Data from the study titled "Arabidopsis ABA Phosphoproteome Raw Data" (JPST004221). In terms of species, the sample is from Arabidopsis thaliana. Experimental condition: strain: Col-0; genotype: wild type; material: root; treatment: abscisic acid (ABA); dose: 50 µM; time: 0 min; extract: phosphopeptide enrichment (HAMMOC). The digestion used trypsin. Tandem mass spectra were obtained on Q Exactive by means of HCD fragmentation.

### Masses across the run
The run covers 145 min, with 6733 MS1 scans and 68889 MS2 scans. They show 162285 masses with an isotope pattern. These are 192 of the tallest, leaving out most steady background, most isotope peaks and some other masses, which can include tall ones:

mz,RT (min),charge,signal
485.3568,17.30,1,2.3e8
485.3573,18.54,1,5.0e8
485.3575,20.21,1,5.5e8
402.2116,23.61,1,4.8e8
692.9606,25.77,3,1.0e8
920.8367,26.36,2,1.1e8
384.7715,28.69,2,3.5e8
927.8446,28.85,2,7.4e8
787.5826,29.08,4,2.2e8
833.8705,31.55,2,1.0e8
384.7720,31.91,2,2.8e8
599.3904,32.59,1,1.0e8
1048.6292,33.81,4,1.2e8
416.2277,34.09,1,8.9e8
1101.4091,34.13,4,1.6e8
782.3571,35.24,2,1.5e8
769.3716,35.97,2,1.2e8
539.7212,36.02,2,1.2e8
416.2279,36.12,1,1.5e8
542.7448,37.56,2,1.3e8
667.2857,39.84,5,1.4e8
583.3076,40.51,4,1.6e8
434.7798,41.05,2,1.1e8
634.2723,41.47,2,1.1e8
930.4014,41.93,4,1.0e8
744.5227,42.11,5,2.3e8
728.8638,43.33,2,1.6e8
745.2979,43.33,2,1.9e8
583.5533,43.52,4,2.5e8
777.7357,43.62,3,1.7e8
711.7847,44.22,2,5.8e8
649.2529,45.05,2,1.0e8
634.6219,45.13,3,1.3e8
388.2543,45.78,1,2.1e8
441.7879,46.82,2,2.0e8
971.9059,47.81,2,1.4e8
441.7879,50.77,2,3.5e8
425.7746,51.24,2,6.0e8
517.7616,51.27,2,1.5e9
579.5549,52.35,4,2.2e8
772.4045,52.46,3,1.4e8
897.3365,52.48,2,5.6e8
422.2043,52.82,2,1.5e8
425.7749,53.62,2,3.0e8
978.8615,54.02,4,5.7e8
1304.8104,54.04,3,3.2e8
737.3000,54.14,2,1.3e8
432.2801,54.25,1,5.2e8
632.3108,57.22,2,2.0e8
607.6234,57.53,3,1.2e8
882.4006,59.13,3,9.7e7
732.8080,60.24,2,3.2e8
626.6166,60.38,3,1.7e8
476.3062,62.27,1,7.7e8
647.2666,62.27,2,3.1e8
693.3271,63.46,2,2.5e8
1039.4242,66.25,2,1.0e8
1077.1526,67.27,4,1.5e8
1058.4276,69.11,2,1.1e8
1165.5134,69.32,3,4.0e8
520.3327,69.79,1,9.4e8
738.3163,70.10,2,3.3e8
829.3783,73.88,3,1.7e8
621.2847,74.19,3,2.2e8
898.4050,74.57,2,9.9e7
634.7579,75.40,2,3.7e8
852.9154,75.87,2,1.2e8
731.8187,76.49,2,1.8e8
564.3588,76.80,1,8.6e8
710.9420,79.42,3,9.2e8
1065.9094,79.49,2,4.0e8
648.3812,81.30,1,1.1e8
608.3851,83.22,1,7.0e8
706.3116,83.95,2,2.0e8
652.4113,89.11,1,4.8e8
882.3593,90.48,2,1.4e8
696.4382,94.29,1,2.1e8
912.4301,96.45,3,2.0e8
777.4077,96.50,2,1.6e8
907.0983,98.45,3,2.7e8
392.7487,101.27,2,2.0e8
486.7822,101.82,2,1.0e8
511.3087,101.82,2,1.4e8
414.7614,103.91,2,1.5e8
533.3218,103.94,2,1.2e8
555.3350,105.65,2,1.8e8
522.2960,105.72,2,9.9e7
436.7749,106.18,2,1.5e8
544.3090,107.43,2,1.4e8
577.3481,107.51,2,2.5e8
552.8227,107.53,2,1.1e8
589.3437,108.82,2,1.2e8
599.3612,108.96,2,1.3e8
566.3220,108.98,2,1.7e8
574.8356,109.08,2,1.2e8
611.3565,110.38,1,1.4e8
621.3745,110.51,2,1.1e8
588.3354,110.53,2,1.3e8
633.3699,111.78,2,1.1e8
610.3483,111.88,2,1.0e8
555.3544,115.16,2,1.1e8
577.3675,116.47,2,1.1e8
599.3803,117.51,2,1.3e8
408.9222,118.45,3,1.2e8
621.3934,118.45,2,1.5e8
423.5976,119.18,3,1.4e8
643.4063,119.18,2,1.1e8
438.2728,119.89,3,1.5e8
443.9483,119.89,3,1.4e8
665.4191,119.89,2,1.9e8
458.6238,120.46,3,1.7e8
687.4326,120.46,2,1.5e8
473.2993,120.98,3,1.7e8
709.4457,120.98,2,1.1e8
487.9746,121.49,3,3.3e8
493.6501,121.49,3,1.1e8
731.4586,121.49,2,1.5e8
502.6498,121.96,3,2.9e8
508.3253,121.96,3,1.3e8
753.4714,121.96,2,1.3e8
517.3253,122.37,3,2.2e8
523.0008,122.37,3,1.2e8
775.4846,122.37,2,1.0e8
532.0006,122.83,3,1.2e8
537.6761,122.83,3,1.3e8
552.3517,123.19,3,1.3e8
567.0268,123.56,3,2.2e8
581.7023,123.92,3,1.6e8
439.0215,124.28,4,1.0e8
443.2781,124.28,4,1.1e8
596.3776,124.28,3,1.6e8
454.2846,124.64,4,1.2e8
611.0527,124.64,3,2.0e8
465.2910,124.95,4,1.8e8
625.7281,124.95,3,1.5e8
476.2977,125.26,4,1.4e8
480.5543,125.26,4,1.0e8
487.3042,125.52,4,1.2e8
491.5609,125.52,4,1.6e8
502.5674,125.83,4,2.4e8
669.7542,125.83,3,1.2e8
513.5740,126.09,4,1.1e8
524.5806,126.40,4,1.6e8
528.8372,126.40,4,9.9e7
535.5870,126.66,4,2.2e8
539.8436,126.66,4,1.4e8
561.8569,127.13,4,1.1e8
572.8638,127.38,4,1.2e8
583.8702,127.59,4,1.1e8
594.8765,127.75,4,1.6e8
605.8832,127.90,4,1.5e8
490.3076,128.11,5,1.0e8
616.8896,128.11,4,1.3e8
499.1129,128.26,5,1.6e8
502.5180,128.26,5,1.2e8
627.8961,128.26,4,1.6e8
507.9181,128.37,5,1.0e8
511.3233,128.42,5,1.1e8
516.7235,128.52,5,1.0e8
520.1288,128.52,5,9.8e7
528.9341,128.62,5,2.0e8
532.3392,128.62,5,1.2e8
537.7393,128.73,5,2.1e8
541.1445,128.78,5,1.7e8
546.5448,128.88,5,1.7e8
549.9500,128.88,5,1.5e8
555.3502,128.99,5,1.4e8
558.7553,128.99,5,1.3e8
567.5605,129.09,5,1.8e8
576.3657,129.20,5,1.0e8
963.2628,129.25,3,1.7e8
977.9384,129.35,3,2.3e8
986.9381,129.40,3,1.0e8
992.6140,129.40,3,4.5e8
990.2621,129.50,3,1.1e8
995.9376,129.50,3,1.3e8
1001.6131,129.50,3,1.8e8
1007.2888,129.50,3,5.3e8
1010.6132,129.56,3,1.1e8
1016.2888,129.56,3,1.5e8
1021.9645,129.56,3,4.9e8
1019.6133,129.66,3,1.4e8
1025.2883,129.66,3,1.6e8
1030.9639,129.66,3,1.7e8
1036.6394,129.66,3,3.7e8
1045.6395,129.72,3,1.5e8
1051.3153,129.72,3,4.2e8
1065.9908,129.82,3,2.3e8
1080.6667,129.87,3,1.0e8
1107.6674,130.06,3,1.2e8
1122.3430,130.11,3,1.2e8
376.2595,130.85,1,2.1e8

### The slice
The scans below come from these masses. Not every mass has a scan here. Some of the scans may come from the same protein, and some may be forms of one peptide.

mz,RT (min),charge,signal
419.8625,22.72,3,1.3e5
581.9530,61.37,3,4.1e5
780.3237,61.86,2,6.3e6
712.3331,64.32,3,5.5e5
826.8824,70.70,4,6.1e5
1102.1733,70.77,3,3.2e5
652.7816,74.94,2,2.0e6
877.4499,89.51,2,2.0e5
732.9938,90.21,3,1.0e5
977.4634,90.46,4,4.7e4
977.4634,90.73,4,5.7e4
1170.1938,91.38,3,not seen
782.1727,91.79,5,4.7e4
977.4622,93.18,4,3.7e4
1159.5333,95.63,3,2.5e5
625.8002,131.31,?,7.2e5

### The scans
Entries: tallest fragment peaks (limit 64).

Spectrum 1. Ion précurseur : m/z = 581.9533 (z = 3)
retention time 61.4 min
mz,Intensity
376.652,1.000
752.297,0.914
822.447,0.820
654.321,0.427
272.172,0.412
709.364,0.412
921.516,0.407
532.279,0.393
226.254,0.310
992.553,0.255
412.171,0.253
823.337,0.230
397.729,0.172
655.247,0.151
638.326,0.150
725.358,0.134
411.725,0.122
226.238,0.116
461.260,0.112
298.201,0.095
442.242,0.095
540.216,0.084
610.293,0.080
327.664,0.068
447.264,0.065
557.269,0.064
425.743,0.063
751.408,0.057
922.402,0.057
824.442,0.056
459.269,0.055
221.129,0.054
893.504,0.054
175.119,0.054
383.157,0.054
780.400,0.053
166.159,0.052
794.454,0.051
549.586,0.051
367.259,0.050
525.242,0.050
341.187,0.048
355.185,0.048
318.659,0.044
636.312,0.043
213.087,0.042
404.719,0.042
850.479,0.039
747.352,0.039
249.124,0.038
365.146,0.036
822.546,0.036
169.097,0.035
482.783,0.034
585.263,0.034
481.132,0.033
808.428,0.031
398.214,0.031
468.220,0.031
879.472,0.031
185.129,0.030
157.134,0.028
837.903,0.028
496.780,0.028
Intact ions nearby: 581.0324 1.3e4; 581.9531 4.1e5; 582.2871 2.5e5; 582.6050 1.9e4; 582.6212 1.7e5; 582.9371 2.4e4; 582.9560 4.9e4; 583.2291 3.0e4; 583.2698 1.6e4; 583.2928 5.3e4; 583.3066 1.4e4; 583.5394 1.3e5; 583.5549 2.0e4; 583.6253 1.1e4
Annotated peaks: 175.119 y1, 272.172 y2, 540.216 y4, 655.247 y5, 752.297 y6, 376.652 y6++, 823.337 y7, 412.171 y7++, 922.402 y8, 468.220 b5, 525.242 b6, 638.326 b7, 709.364 b8, 355.185 b8++, 822.447 b9, 411.725 b9++, 921.516 b10, 461.260 b10++, 992.553 b11, 496.780 b11++, 442.242 y4-H3PO4, 557.269 y5-H3PO4, 654.321 y6-H3PO4, 327.664 y6-H3PO4++, 725.358 y7-H3PO4, 794.454 a9, 157.134 internal IA-CO, 169.097 internal AP, 185.129 internal IA, 213.087 internal PD, 481.132 internal PDTS(ph)
Match: AASTHGIALVAPDTS(ph)PR (0.98)

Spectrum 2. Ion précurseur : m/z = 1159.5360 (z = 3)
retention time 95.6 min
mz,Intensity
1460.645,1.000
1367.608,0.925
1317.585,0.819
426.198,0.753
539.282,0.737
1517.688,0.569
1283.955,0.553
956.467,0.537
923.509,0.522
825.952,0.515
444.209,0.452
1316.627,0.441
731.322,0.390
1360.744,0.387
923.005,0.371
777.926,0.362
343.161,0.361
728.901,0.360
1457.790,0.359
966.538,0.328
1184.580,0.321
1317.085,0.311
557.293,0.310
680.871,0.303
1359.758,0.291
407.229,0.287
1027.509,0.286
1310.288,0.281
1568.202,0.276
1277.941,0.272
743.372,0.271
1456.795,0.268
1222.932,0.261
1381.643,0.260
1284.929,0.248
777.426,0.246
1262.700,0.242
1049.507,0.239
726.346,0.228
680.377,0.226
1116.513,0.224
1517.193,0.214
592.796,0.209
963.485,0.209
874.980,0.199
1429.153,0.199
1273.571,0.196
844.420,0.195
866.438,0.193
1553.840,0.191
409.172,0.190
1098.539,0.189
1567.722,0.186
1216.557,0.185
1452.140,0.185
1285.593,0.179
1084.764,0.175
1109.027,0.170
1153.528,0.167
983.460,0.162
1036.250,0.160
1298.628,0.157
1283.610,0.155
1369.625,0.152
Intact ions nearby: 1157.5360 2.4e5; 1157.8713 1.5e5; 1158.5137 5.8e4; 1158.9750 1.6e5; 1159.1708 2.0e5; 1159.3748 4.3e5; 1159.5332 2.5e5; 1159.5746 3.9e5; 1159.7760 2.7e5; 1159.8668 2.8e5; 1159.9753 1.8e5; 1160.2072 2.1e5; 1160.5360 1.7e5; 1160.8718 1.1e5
Annotated peaks: 731.322 y6, 956.467 y8, 1027.509 y9, 1098.539 y10, 1298.628 y12, 963.485 y18++, 1273.571 y23++, 1317.085 y24++, 1367.608 y25++, 1460.645 y26++, 1517.193 y27++, 1567.722 y28++, 343.161 b3, 444.209 b4, 557.293 b5, 743.372 b6, 844.420 b7, 1452.140 y26-NH3++, 426.198 b4-H2O, 539.282 b5-H2O, 726.346 b6-NH3, 1153.528 p-H2O+++, 1317.585 y24++ iso1, 1517.688 y27++ iso1
Match: DNLTLWTSDM(ox)QDDAADEIKEAAAPKPTEEQQ (0.90)

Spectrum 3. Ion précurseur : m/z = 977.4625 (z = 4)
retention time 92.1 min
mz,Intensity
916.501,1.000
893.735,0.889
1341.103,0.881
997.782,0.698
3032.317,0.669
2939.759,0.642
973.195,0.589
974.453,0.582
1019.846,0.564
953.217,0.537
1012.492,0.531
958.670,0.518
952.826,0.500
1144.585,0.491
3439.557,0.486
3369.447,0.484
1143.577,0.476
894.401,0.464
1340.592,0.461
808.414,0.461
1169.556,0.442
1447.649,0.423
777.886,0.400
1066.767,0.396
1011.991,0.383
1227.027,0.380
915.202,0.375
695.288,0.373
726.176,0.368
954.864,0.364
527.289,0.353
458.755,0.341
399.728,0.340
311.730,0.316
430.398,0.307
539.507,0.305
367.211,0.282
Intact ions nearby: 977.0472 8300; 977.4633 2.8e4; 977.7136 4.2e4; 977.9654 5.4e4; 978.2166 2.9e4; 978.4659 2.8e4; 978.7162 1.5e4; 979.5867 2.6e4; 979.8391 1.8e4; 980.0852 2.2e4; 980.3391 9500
Annotated peaks: 808.414 y8, 1143.577 y11, 777.886 y15++, 1011.991 y19++, 893.735 y25+++, 1447.649 y27++, 997.782 y28+++, 367.211 b3, 916.501 b8, 458.755 b8++, 973.195 p-NH3++++, 1012.492 y19++ iso1, 1144.585 y11 iso1
Match: THKPNQPIPSQPFASSS(ph)PSFHPQADPTHPFASSTAK (0.30); or THKPNQPIPS(ph)QPFASSSPSFHPQADPTHPFASSTAK (0.10); or THKPNQPIPSQPFAS(ph)SSPSFHPQADPTHPFASSTAK (0.10); or THKPNQPIPSQPFASS(ph)SPSFHPQADPTHPFASSTAK (0.05)

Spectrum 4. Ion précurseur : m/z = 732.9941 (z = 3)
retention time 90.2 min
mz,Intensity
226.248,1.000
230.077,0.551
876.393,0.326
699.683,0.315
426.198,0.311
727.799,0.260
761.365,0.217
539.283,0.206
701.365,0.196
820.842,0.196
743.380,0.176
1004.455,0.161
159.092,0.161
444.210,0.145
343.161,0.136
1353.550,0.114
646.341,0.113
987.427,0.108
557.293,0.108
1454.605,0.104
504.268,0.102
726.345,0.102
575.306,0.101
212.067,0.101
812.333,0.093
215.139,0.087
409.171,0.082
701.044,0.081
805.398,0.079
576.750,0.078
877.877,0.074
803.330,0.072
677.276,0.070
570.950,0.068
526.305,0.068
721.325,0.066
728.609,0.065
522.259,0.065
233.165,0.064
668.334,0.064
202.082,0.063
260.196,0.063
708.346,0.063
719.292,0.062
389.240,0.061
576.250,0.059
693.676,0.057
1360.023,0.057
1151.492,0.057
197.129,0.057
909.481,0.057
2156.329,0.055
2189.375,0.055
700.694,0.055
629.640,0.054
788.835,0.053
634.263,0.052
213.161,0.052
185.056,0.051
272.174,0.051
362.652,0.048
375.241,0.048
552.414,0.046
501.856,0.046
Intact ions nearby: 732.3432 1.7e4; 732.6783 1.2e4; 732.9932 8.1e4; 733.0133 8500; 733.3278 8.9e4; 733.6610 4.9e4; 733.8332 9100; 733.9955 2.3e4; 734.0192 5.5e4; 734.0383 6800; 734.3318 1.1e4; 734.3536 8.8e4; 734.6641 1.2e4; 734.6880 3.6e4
Against scan 2, the neutral mass is about 1279.63 Da lighter. Recurring here: scan 2's b3, b4, b5 and b6. Moved by the same mass, divided by the ion's charge: scan 2's y24++ to 677.276 (y12++ here), y25++ to 727.799 (y13++ here), y26++ to 820.842 (y14++ here).
Annotated peaks: 260.196 y2, 389.240 y3, 504.268 y4, 575.306 y5, 646.341 y6, 761.365 y7, 876.393 y8, 1004.455 y9, 1151.492 y10, 576.250 y10++, 1353.550 y12, 677.276 y12++, 1454.605 y13, 727.799 y13++, 820.842 y14++, 230.077 b2, 343.161 b3, 444.210 b4, 557.293 b5, 743.380 b6, 987.427 y9-NH3, 719.292 y13-NH3++, 812.333 y14-NH3++, 212.067 b2-H2O, 426.198 b4-H2O, 539.283 b5-H2O, 726.345 b6-NH3, 202.082 a2, 197.129 internal LT-H2O, 215.139 internal LT, 159.092 imm(W), 576.750 y10++ iso1
Match: DNLTLWTSDM(ox)QDDAADEIK (0.99)

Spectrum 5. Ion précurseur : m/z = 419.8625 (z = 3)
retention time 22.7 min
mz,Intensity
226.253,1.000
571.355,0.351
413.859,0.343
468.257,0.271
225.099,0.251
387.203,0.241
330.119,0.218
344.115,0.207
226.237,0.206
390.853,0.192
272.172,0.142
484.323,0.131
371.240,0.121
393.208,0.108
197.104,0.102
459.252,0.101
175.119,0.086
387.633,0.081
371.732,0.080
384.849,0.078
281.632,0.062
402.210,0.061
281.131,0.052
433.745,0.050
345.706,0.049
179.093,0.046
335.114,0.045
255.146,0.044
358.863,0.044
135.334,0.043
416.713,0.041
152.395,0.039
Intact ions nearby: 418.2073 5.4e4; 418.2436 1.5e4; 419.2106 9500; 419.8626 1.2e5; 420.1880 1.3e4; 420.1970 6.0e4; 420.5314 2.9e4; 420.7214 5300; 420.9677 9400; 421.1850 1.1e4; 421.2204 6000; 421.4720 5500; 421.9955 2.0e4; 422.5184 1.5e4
Annotated peaks: 175.119 y1, 272.172 y2, 371.240 y3, 484.323 y4, 571.355 y5, 433.745 y8++, 390.853 y10+++, 225.099 b2, 344.115 b6++, 387.633 b7++, 255.146 y2-NH3, 345.706 y6-H2O++, 468.257 y9-H3PO4++, 335.114 b6-H2O++, 197.104 a2, 387.203 p-H3PO4+++, 413.859 p-H2O+++
Match: SHS(ph)TGHSLVPR (0.90); or SHST(ph)GHSLVPR (0.05)

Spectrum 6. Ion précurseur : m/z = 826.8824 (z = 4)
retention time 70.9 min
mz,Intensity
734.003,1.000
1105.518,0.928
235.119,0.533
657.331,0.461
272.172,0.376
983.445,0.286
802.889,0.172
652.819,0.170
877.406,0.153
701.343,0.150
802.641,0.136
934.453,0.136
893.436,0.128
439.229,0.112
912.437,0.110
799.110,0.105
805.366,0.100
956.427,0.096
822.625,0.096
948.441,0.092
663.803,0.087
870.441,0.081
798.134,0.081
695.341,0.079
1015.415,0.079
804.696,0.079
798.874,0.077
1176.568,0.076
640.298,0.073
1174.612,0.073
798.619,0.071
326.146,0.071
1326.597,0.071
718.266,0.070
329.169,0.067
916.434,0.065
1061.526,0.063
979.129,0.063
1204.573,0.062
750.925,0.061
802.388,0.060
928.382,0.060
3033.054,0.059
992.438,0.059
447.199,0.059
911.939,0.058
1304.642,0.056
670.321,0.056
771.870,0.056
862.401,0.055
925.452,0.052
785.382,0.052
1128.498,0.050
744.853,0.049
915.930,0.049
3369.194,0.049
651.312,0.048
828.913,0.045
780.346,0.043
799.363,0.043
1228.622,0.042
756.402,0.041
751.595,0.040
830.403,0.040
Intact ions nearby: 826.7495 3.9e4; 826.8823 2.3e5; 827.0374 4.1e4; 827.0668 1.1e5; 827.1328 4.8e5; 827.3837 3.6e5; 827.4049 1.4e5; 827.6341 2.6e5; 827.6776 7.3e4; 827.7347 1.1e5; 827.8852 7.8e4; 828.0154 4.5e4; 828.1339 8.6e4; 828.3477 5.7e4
Annotated peaks: 272.172 y2, 928.382 y8, 1015.415 y9, 1128.498 y10, 1326.597 y12, 663.803 y12++, 877.406 y16++, 983.445 y18++, 734.003 y20+++, 804.696 y22+++, 439.229 b4, 651.312 b6, 893.436 b8, 1105.518 b10, 670.321 b12++, 830.403 y8-H3PO4, 1228.622 y12-H3PO4, 934.453 y18-H3PO4++, 802.388 p-H3PO4++++, 822.625 p-NH3++++, 235.119 internal PH, 326.146 internal PNN, 447.199 internal PDPH, 640.298 internal PDPDSK, 802.641 p-H3PO4++++ iso1, 802.889 p-H3PO4++++ iso2
Match: IPNNPDLEPDPHPDPDSKPTLSTDSVSS(ph)PR (0.55); or IPNNPDLEPDPHPDPDSKPTLSTDS(ph)VSSPR (0.20); or IPNNPDLEPDPHPDPDSKPTLSTDSVS(ph)SPR (0.05)
Another precursor seems to contribute: AKGNEDVAYLDVGNYNVPQGNNK (3+, m/z 827.07): 657.331 y6, 756.402 y7, 785.382 b8, 870.441 y8, 948.441 b9, 1061.526 b10, 1204.573 y11

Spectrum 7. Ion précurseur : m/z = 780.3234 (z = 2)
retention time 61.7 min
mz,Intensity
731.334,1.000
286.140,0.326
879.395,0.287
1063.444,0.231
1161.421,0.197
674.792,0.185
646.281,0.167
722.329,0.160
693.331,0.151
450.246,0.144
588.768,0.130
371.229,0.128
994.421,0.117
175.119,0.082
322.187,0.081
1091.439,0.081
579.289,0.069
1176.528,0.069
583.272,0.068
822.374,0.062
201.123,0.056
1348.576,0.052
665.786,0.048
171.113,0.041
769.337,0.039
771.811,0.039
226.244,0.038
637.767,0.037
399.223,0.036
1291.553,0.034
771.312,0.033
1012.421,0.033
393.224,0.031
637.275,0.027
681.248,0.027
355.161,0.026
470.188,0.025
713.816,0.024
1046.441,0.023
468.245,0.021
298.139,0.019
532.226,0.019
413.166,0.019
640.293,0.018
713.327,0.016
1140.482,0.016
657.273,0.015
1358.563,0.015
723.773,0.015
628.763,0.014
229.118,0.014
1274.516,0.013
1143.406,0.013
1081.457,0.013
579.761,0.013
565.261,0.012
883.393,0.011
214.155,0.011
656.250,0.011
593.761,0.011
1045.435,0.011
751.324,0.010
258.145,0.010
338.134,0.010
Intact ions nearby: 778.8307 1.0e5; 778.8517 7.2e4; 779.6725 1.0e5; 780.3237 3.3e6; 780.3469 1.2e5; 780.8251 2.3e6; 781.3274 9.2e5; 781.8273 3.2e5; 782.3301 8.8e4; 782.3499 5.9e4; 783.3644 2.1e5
Annotated peaks: 175.119 y1, 322.187 y2, 393.224 y3, 450.246 y4, 579.289 y5, 693.331 y6, 822.374 y7, 879.395 y8, 994.421 y9, 1161.421 y10, 1274.516 y11, 723.773 y13++, 171.113 b2, 286.140 b3, 399.223 b4, 681.248 b6, 1063.444 y10-H3PO4, 1143.406 y10-H2O, 532.226 y10-H3PO4++, 1176.528 y11-H3PO4, 588.768 y11-H3PO4++, 1291.553 y12-H3PO4, 646.281 y12-H3PO4++, 1348.576 y13-H3PO4, 674.792 y13-H3PO4++, 468.245 b5-H3PO4, 583.272 b6-H3PO4, 640.293 b7-H3PO4, 769.337 b8-H3PO4, 1012.421 b10-H3PO4, 1140.482 b12-H3PO4, 258.145 a3, 371.229 a4, 731.334 p-H3PO4++, 771.312 p-H2O++, 771.811 p-NH3++, 201.123 internal DI-CO, 229.118 internal DI
Match: LGDIS(ph)DGENEGAFR (0.99)

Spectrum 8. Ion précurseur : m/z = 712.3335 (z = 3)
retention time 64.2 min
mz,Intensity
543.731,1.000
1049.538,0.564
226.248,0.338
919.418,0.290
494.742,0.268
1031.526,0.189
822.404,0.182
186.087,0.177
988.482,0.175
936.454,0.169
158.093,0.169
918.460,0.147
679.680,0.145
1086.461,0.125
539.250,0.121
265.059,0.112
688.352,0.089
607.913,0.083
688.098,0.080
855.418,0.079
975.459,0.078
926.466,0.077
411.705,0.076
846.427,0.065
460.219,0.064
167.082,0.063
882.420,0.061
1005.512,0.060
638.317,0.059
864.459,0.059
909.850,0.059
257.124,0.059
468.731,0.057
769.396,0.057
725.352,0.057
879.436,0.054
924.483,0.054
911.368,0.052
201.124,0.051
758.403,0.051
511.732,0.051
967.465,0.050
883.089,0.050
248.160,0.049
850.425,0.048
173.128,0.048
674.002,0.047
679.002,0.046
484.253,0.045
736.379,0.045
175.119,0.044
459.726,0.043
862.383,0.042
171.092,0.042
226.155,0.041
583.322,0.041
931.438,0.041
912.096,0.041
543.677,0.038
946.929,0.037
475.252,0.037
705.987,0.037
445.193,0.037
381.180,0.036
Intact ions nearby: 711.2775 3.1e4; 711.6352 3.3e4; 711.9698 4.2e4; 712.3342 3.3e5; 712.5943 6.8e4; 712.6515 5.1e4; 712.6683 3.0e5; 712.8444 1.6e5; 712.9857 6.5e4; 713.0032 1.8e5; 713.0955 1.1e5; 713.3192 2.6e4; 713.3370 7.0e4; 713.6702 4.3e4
Annotated peaks: 381.180 y3, 539.250 y5, 638.317 y6, 725.352 y7, 822.404 y8, 411.705 y8++, 1086.461 y10, 543.731 y10++, 975.459 y18++, 186.087 b2, 257.124 b3, 484.253 b5, 583.322 b6, 936.454 b9, 468.731 b9++, 1049.538 b10, 475.252 y5-CH4SO, 758.403 y8-CH4SO, 988.482 y10-H3PO4, 494.742 y10-H3PO4++, 511.732 y10-CH4SO++, 926.466 y18-H3PO4++, 459.726 b9-H2O++, 460.219 b9-NH3++, 1031.526 b10-H2O, 158.093 a2, 679.680 p-H3PO4+++, 265.059 internal PS(ph)
Match: NAAQVVHDTLPS(ph)PSVSASM(ox)K (0.99)

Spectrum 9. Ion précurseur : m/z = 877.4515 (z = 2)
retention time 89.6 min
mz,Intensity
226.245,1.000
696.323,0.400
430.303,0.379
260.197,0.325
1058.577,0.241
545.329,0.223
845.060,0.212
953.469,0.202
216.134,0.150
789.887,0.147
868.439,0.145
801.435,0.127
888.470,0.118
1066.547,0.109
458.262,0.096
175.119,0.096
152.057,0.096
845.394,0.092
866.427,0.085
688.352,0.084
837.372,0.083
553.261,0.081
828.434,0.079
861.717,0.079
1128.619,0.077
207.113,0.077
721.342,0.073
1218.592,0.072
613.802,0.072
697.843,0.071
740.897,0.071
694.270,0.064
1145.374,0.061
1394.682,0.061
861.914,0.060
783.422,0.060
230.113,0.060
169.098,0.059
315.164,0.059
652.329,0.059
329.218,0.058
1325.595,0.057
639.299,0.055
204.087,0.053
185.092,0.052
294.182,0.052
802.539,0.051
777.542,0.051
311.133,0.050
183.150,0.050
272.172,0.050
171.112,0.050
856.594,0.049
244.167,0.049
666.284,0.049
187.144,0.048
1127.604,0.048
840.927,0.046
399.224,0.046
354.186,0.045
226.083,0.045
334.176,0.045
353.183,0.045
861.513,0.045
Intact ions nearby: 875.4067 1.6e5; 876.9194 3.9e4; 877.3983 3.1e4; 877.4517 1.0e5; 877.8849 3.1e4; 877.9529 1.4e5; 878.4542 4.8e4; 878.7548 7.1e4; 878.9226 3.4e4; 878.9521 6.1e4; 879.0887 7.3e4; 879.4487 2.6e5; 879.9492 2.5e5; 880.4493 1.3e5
Annotated peaks: 260.197 y2, 430.303 y4, 545.329 y5, 696.323 y6, 866.427 y8, 953.469 y9, 1066.547 y10, 216.134 b2, 329.218 b3, 458.262 b4, 688.352 b6, 801.435 b7, 888.470 b8, 1058.577 b10, 783.422 b7-H2O, 868.439 p-H2O++, 171.112 internal GI, 399.224 internal DGIL
Match: SKIETELSGIC(triox)DGILK (0.90)

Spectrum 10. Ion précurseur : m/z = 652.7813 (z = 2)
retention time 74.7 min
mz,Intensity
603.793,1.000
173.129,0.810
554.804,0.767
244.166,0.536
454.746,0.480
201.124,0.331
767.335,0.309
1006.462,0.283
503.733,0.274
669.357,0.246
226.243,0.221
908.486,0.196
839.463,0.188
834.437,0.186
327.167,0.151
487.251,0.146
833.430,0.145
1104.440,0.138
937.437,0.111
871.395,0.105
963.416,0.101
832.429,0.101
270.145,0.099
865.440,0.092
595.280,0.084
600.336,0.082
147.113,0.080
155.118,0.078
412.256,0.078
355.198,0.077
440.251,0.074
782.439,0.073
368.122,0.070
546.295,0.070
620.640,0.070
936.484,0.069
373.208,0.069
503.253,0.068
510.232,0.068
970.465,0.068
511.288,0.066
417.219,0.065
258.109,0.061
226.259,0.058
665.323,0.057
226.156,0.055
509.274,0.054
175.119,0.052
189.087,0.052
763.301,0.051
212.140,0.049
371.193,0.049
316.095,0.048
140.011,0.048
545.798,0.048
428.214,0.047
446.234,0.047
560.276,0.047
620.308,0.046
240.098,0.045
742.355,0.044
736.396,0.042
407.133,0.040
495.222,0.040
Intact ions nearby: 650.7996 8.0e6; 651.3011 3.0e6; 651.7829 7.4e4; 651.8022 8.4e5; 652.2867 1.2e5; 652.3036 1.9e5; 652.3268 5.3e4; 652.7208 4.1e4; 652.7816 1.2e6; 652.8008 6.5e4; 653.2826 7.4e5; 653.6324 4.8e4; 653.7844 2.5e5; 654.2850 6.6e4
Annotated peaks: 147.113 y1, 244.166 y2, 373.208 y3, 487.251 y4, 600.336 y5, 767.335 y6, 937.437 y8, 1104.440 y9, 201.124 b2, 368.122 b3, 226.156 y2-H2O, 355.198 y3-H2O, 669.357 y6-H3PO4, 782.439 y7-H3PO4, 839.463 y8-H3PO4, 1006.462 y9-H3PO4, 503.733 y9-H3PO4++, 560.276 y10-H3PO4++, 270.145 b3-H3PO4, 327.167 b4-H3PO4, 407.133 b4-H2O, 440.251 b5-H3PO4, 963.416 b9-H3PO4, 173.129 a2, 603.793 p-H3PO4++
Match: SLS(ph)GIS(ph)LNEPK (0.99)

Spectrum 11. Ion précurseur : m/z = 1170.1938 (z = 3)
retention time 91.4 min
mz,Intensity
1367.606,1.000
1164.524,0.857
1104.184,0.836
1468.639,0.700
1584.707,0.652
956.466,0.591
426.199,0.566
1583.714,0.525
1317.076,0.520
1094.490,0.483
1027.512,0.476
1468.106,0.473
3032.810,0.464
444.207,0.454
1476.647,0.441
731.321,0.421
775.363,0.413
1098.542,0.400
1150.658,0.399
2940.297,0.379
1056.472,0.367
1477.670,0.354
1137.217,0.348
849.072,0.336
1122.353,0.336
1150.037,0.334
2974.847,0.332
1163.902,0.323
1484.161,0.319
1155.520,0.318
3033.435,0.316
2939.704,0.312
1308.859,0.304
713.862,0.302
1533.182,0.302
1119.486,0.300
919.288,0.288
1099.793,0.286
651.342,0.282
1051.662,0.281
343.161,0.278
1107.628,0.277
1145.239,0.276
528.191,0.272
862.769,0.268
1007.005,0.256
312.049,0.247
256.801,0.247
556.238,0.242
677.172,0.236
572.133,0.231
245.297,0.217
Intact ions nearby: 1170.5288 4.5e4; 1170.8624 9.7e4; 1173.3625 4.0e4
Annotated peaks: 731.321 y6, 956.466 y8, 1027.512 y9, 1098.542 y10, 713.862 y13++, 1317.076 y24++, 1367.606 y25++, 1476.647 y26++, 1533.182 y27++, 1583.714 y28++, 343.161 b3, 444.207 b4, 775.363 b6, 426.199 b4-H2O, 1164.524 p-NH3+++
Match: DNLTLW(diox)TSDM(ox)QDDAADEIKEAAAPKPTEEQQ (0.40)

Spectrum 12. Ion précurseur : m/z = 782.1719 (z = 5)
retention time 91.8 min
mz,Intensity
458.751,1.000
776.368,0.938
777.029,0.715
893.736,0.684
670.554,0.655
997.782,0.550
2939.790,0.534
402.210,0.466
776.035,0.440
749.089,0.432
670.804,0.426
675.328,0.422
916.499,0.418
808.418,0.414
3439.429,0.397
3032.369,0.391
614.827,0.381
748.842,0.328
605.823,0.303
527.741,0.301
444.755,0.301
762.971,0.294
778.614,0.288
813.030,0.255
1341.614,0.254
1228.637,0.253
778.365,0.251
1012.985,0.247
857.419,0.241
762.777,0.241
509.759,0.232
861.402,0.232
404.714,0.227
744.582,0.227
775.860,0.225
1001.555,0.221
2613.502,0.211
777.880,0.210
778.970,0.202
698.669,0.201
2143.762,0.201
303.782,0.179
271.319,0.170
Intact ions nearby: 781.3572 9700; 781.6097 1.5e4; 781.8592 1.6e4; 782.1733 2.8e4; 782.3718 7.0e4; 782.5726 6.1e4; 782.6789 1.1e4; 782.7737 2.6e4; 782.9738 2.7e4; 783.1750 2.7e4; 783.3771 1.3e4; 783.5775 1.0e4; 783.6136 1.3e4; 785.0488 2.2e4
Annotated peaks: 808.418 y8, 404.714 y8++, 777.880 y15++, 893.736 y25+++, 997.782 y28+++, 402.210 b7++, 916.499 b8, 458.751 b8++, 1228.637 b11, 614.827 b11++, 605.823 b11-H2O++
Match: THKPNQPIPSQPFASSS(ph)PSFHPQADPTHPFASSTAK (0.30); or THKPNQPIPSQPFASS(ph)SPSFHPQADPTHPFASSTAK (0.10); or THKPNQPIPSQPFASSSPS(ph)FHPQADPTHPFASSTAK (0.10); or THKPNQPIPSQPFAS(ph)SSPSFHPQADPTHPFASSTAK (0.10)

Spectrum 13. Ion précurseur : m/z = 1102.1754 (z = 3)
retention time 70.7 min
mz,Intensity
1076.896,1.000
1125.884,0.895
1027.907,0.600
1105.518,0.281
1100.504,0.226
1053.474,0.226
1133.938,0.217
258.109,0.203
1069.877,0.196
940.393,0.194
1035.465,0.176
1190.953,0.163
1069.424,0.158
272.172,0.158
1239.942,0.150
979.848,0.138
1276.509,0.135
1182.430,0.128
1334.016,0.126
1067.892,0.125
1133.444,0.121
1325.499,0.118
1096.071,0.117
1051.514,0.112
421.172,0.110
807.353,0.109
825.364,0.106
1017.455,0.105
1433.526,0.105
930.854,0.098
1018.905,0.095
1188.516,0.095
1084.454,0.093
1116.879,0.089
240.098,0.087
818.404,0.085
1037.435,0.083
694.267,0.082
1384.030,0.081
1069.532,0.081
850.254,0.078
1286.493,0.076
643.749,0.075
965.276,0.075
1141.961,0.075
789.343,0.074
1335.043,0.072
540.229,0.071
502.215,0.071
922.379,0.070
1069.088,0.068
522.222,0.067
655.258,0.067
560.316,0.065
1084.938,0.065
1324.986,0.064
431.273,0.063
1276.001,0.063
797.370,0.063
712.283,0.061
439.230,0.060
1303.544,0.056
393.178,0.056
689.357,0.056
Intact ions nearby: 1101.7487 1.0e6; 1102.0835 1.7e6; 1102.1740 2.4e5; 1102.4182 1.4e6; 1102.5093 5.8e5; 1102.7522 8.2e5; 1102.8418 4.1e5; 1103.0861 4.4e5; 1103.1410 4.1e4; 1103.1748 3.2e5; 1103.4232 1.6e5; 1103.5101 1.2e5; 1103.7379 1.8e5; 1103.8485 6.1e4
Annotated peaks: 272.172 y2, 1100.504 y20++, 439.230 b4, 1105.518 b10, 1051.514 y20-H3PO4++, 1069.532 p-H3PO4+++
Match: IPNNPDLEPDPHPDPDSKPTLSTDSVSS(ph)PR (0.20); or IPNNPDLEPDPHPDPDS(ph)KPTLSTDSVSSPR (0.10); or IPNNPDLEPDPHPDPDSKPTLS(ph)TDSVSSPR (0.10); or IPNNPDLEPDPHPDPDSKPTLSTDS(ph)VSSPR (0.05)

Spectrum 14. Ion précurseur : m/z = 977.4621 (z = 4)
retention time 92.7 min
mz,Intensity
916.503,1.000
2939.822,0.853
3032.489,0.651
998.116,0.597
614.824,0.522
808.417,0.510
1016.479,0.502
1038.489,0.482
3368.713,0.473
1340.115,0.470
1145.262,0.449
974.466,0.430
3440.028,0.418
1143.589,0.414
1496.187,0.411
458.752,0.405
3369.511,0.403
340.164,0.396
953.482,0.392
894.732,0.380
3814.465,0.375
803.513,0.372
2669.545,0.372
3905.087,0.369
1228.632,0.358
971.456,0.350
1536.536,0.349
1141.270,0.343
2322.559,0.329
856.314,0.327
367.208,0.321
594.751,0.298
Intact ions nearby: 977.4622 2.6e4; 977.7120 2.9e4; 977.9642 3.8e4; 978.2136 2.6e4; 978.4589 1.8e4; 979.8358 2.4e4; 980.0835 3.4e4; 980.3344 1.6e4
Annotated peaks: 808.417 y8, 1143.589 y11, 1340.115 y25++, 1496.187 y28++, 367.208 b3, 916.503 b8, 458.752 b8++, 1228.632 b11, 614.824 b11++, 340.164 internal PNQ
Match: THKPNQPIPSQPFASSS(ph)PSFHPQADPTHPFASSTAK (0.30); or THKPNQPIPSQPFASS(ph)SPSFHPQADPTHPFASSTAK (0.10); or THKPNQPIPSQPFASSSPS(ph)FHPQADPTHPFASSTAK (0.10); or THKPNQPIPSQPFAS(ph)SSPSFHPQADPTHPFASSTAK (0.10)

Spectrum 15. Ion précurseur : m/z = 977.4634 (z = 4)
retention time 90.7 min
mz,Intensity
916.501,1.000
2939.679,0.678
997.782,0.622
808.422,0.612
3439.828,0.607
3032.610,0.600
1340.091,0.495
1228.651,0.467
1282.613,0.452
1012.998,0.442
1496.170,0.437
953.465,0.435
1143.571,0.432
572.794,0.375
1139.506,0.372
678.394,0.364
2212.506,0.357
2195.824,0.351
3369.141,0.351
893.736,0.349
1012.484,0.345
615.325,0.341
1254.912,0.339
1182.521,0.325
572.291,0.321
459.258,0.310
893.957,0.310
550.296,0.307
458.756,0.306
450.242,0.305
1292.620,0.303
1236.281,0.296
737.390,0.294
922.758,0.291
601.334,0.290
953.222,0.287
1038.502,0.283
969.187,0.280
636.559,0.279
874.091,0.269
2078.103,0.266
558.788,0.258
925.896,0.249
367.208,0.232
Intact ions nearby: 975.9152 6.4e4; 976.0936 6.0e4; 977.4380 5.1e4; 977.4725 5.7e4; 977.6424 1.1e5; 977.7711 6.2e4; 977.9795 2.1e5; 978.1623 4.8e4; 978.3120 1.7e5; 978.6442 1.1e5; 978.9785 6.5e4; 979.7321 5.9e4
Annotated peaks: 808.422 y8, 1143.571 y11, 572.291 y11++, 1182.521 y22++, 1340.091 y25++, 893.736 y25+++, 1496.170 y28++, 997.782 y28+++, 367.208 b3, 916.501 b8, 458.756 b8++, 1228.651 b11, 450.242 b8-NH3++, 893.957 b17-H3PO4++, 550.296 internal PNQPI, 459.258 b8++ iso1, 572.794 y11++ iso1
Match: THKPNQPIPSQPFASSS(ph)PSFHPQADPTHPFASSTAK (0.40); or THKPNQPIPSQPFAS(ph)SSPSFHPQADPTHPFASSTAK (0.05); or THKPNQPIPSQPFASS(ph)SPSFHPQADPTHPFASSTAK (0.05)

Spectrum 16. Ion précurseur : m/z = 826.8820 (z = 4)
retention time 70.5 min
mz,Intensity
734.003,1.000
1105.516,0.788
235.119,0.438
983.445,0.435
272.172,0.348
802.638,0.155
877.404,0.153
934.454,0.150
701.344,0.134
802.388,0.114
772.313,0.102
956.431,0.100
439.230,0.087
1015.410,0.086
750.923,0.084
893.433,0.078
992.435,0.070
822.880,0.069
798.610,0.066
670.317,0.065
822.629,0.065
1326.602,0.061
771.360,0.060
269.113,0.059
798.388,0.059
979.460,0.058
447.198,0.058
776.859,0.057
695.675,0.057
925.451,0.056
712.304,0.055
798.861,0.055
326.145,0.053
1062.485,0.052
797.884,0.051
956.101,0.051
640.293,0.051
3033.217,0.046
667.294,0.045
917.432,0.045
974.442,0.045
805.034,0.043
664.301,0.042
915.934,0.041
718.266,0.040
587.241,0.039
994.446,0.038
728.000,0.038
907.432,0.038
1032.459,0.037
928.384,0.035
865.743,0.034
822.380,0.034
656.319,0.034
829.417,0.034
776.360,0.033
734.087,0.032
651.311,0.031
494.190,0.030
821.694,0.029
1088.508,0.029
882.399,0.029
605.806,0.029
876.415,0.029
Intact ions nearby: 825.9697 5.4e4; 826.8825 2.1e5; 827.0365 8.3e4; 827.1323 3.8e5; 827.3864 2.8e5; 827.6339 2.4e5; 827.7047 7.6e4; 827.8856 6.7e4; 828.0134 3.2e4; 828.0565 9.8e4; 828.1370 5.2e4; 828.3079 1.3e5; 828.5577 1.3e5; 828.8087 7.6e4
Annotated peaks: 272.172 y2, 712.304 y6, 928.384 y8, 1015.410 y9, 1326.602 y12, 771.360 y14++, 877.404 y16++, 983.445 y18++, 734.003 y20+++, 798.610 y29++++, 439.230 b4, 651.311 b6, 893.433 b8, 1105.516 b10, 670.317 b12++, 776.360 b14++, 882.399 b16++, 917.432 y9-H3PO4, 934.454 y18-H3PO4++, 974.442 y18-H2O++, 876.415 b8-NH3, 802.388 p-H3PO4++++, 822.380 p-H2O++++, 822.629 p-NH3++++, 235.119 internal PH, 326.145 internal PNN, 447.198 internal PDPH, 640.293 internal PDPDSK, 667.294 internal PDLEPD, 776.859 b14++ iso1, 798.861 y29++++ iso1, 802.638 p-H3PO4++++ iso1, 822.880 p-NH3++++ iso1
Match: IPNNPDLEPDPHPDPDSKPTLSTDSVSS(ph)PR (0.55); or IPNNPDLEPDPHPDPDSKPTLSTDS(ph)VSSPR (0.20); or IPNNPDLEPDPHPDPDSKPTLSTDSVS(ph)SPR (0.15)

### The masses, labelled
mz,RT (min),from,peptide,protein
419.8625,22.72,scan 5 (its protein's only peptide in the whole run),SHS(ph)TGHSLVPR (site uncertain),RING-type E3 ubiquitin transferase (A0A178WGY2) (rests on one peptide)
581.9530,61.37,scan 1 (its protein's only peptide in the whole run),AASTHGIALVAPDTS(ph)PR,SFGH (rests on one peptide)
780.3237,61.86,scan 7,LGDIS(ph)DGENEGAFR,EML4
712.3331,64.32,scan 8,NAAQVVHDTLPS(ph)PSVSASM(ox)K,EML4
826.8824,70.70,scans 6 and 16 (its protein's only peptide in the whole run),IPNNPDLEPDPHPDPDSKPTLSTDSVSS(ph)PR (site uncertain),F20H23.8 protein (Q9SRW4) (rests on one peptide)
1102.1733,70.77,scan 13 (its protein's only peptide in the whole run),IPNNPDLEPDPHPDPDSKPTLSTDSVSS(ph)PR (only a guess),"F20H23.8 protein (Q9SRW4), if the peptide is right (rests on one peptide)"
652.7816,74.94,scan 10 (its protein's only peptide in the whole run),SLS(ph)GIS(ph)LNEPK,hypothetical protein (A0A7G2EYQ5) (rests on one peptide)
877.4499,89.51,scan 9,SKIETELSGIC(triox)DGILK,GRF2
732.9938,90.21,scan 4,DNLTLWTSDM(ox)QDDAADEIK,GRF2
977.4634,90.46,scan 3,THKPNQPIPSQPFASSS(ph)PSFHPQADPTHPFASSTAK (only a guess),"EML4, if the peptide is right"
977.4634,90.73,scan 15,THKPNQPIPSQPFASSS(ph)PSFHPQADPTHPFASSTAK (only a guess),"EML4, if the peptide is right"
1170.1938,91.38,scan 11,DNLTLW(diox)TSDM(ox)QDDAADEIKEAAAPKPTEEQQ (only a guess),"GRF2, if the peptide is right"
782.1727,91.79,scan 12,THKPNQPIPSQPFASSS(ph)PSFHPQADPTHPFASSTAK (only a guess),"EML4, if the peptide is right"
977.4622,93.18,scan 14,THKPNQPIPSQPFASSS(ph)PSFHPQADPTHPFASSTAK (only a guess),"EML4, if the peptide is right"
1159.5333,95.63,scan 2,DNLTLWTSDM(ox)QDDAADEIKEAAAPKPTEEQQ,GRF2
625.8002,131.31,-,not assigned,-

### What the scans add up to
- Scans 2, 4 and 9: 3 peptides of 14-3-3-like protein GF14 omega (GRF2, Q01525). These scans cover residues 90-105 and 229-259 of its 259 residues. Scan 11 may belong here too.
- Scans 7 and 8: 2 peptides of Protein EMSY-LIKE 4 (EML4, Q08A72). These scans cover residues 136-155 and 415-428 of its 429 residues. Scans 3, 12, 14 and 15 may belong here too.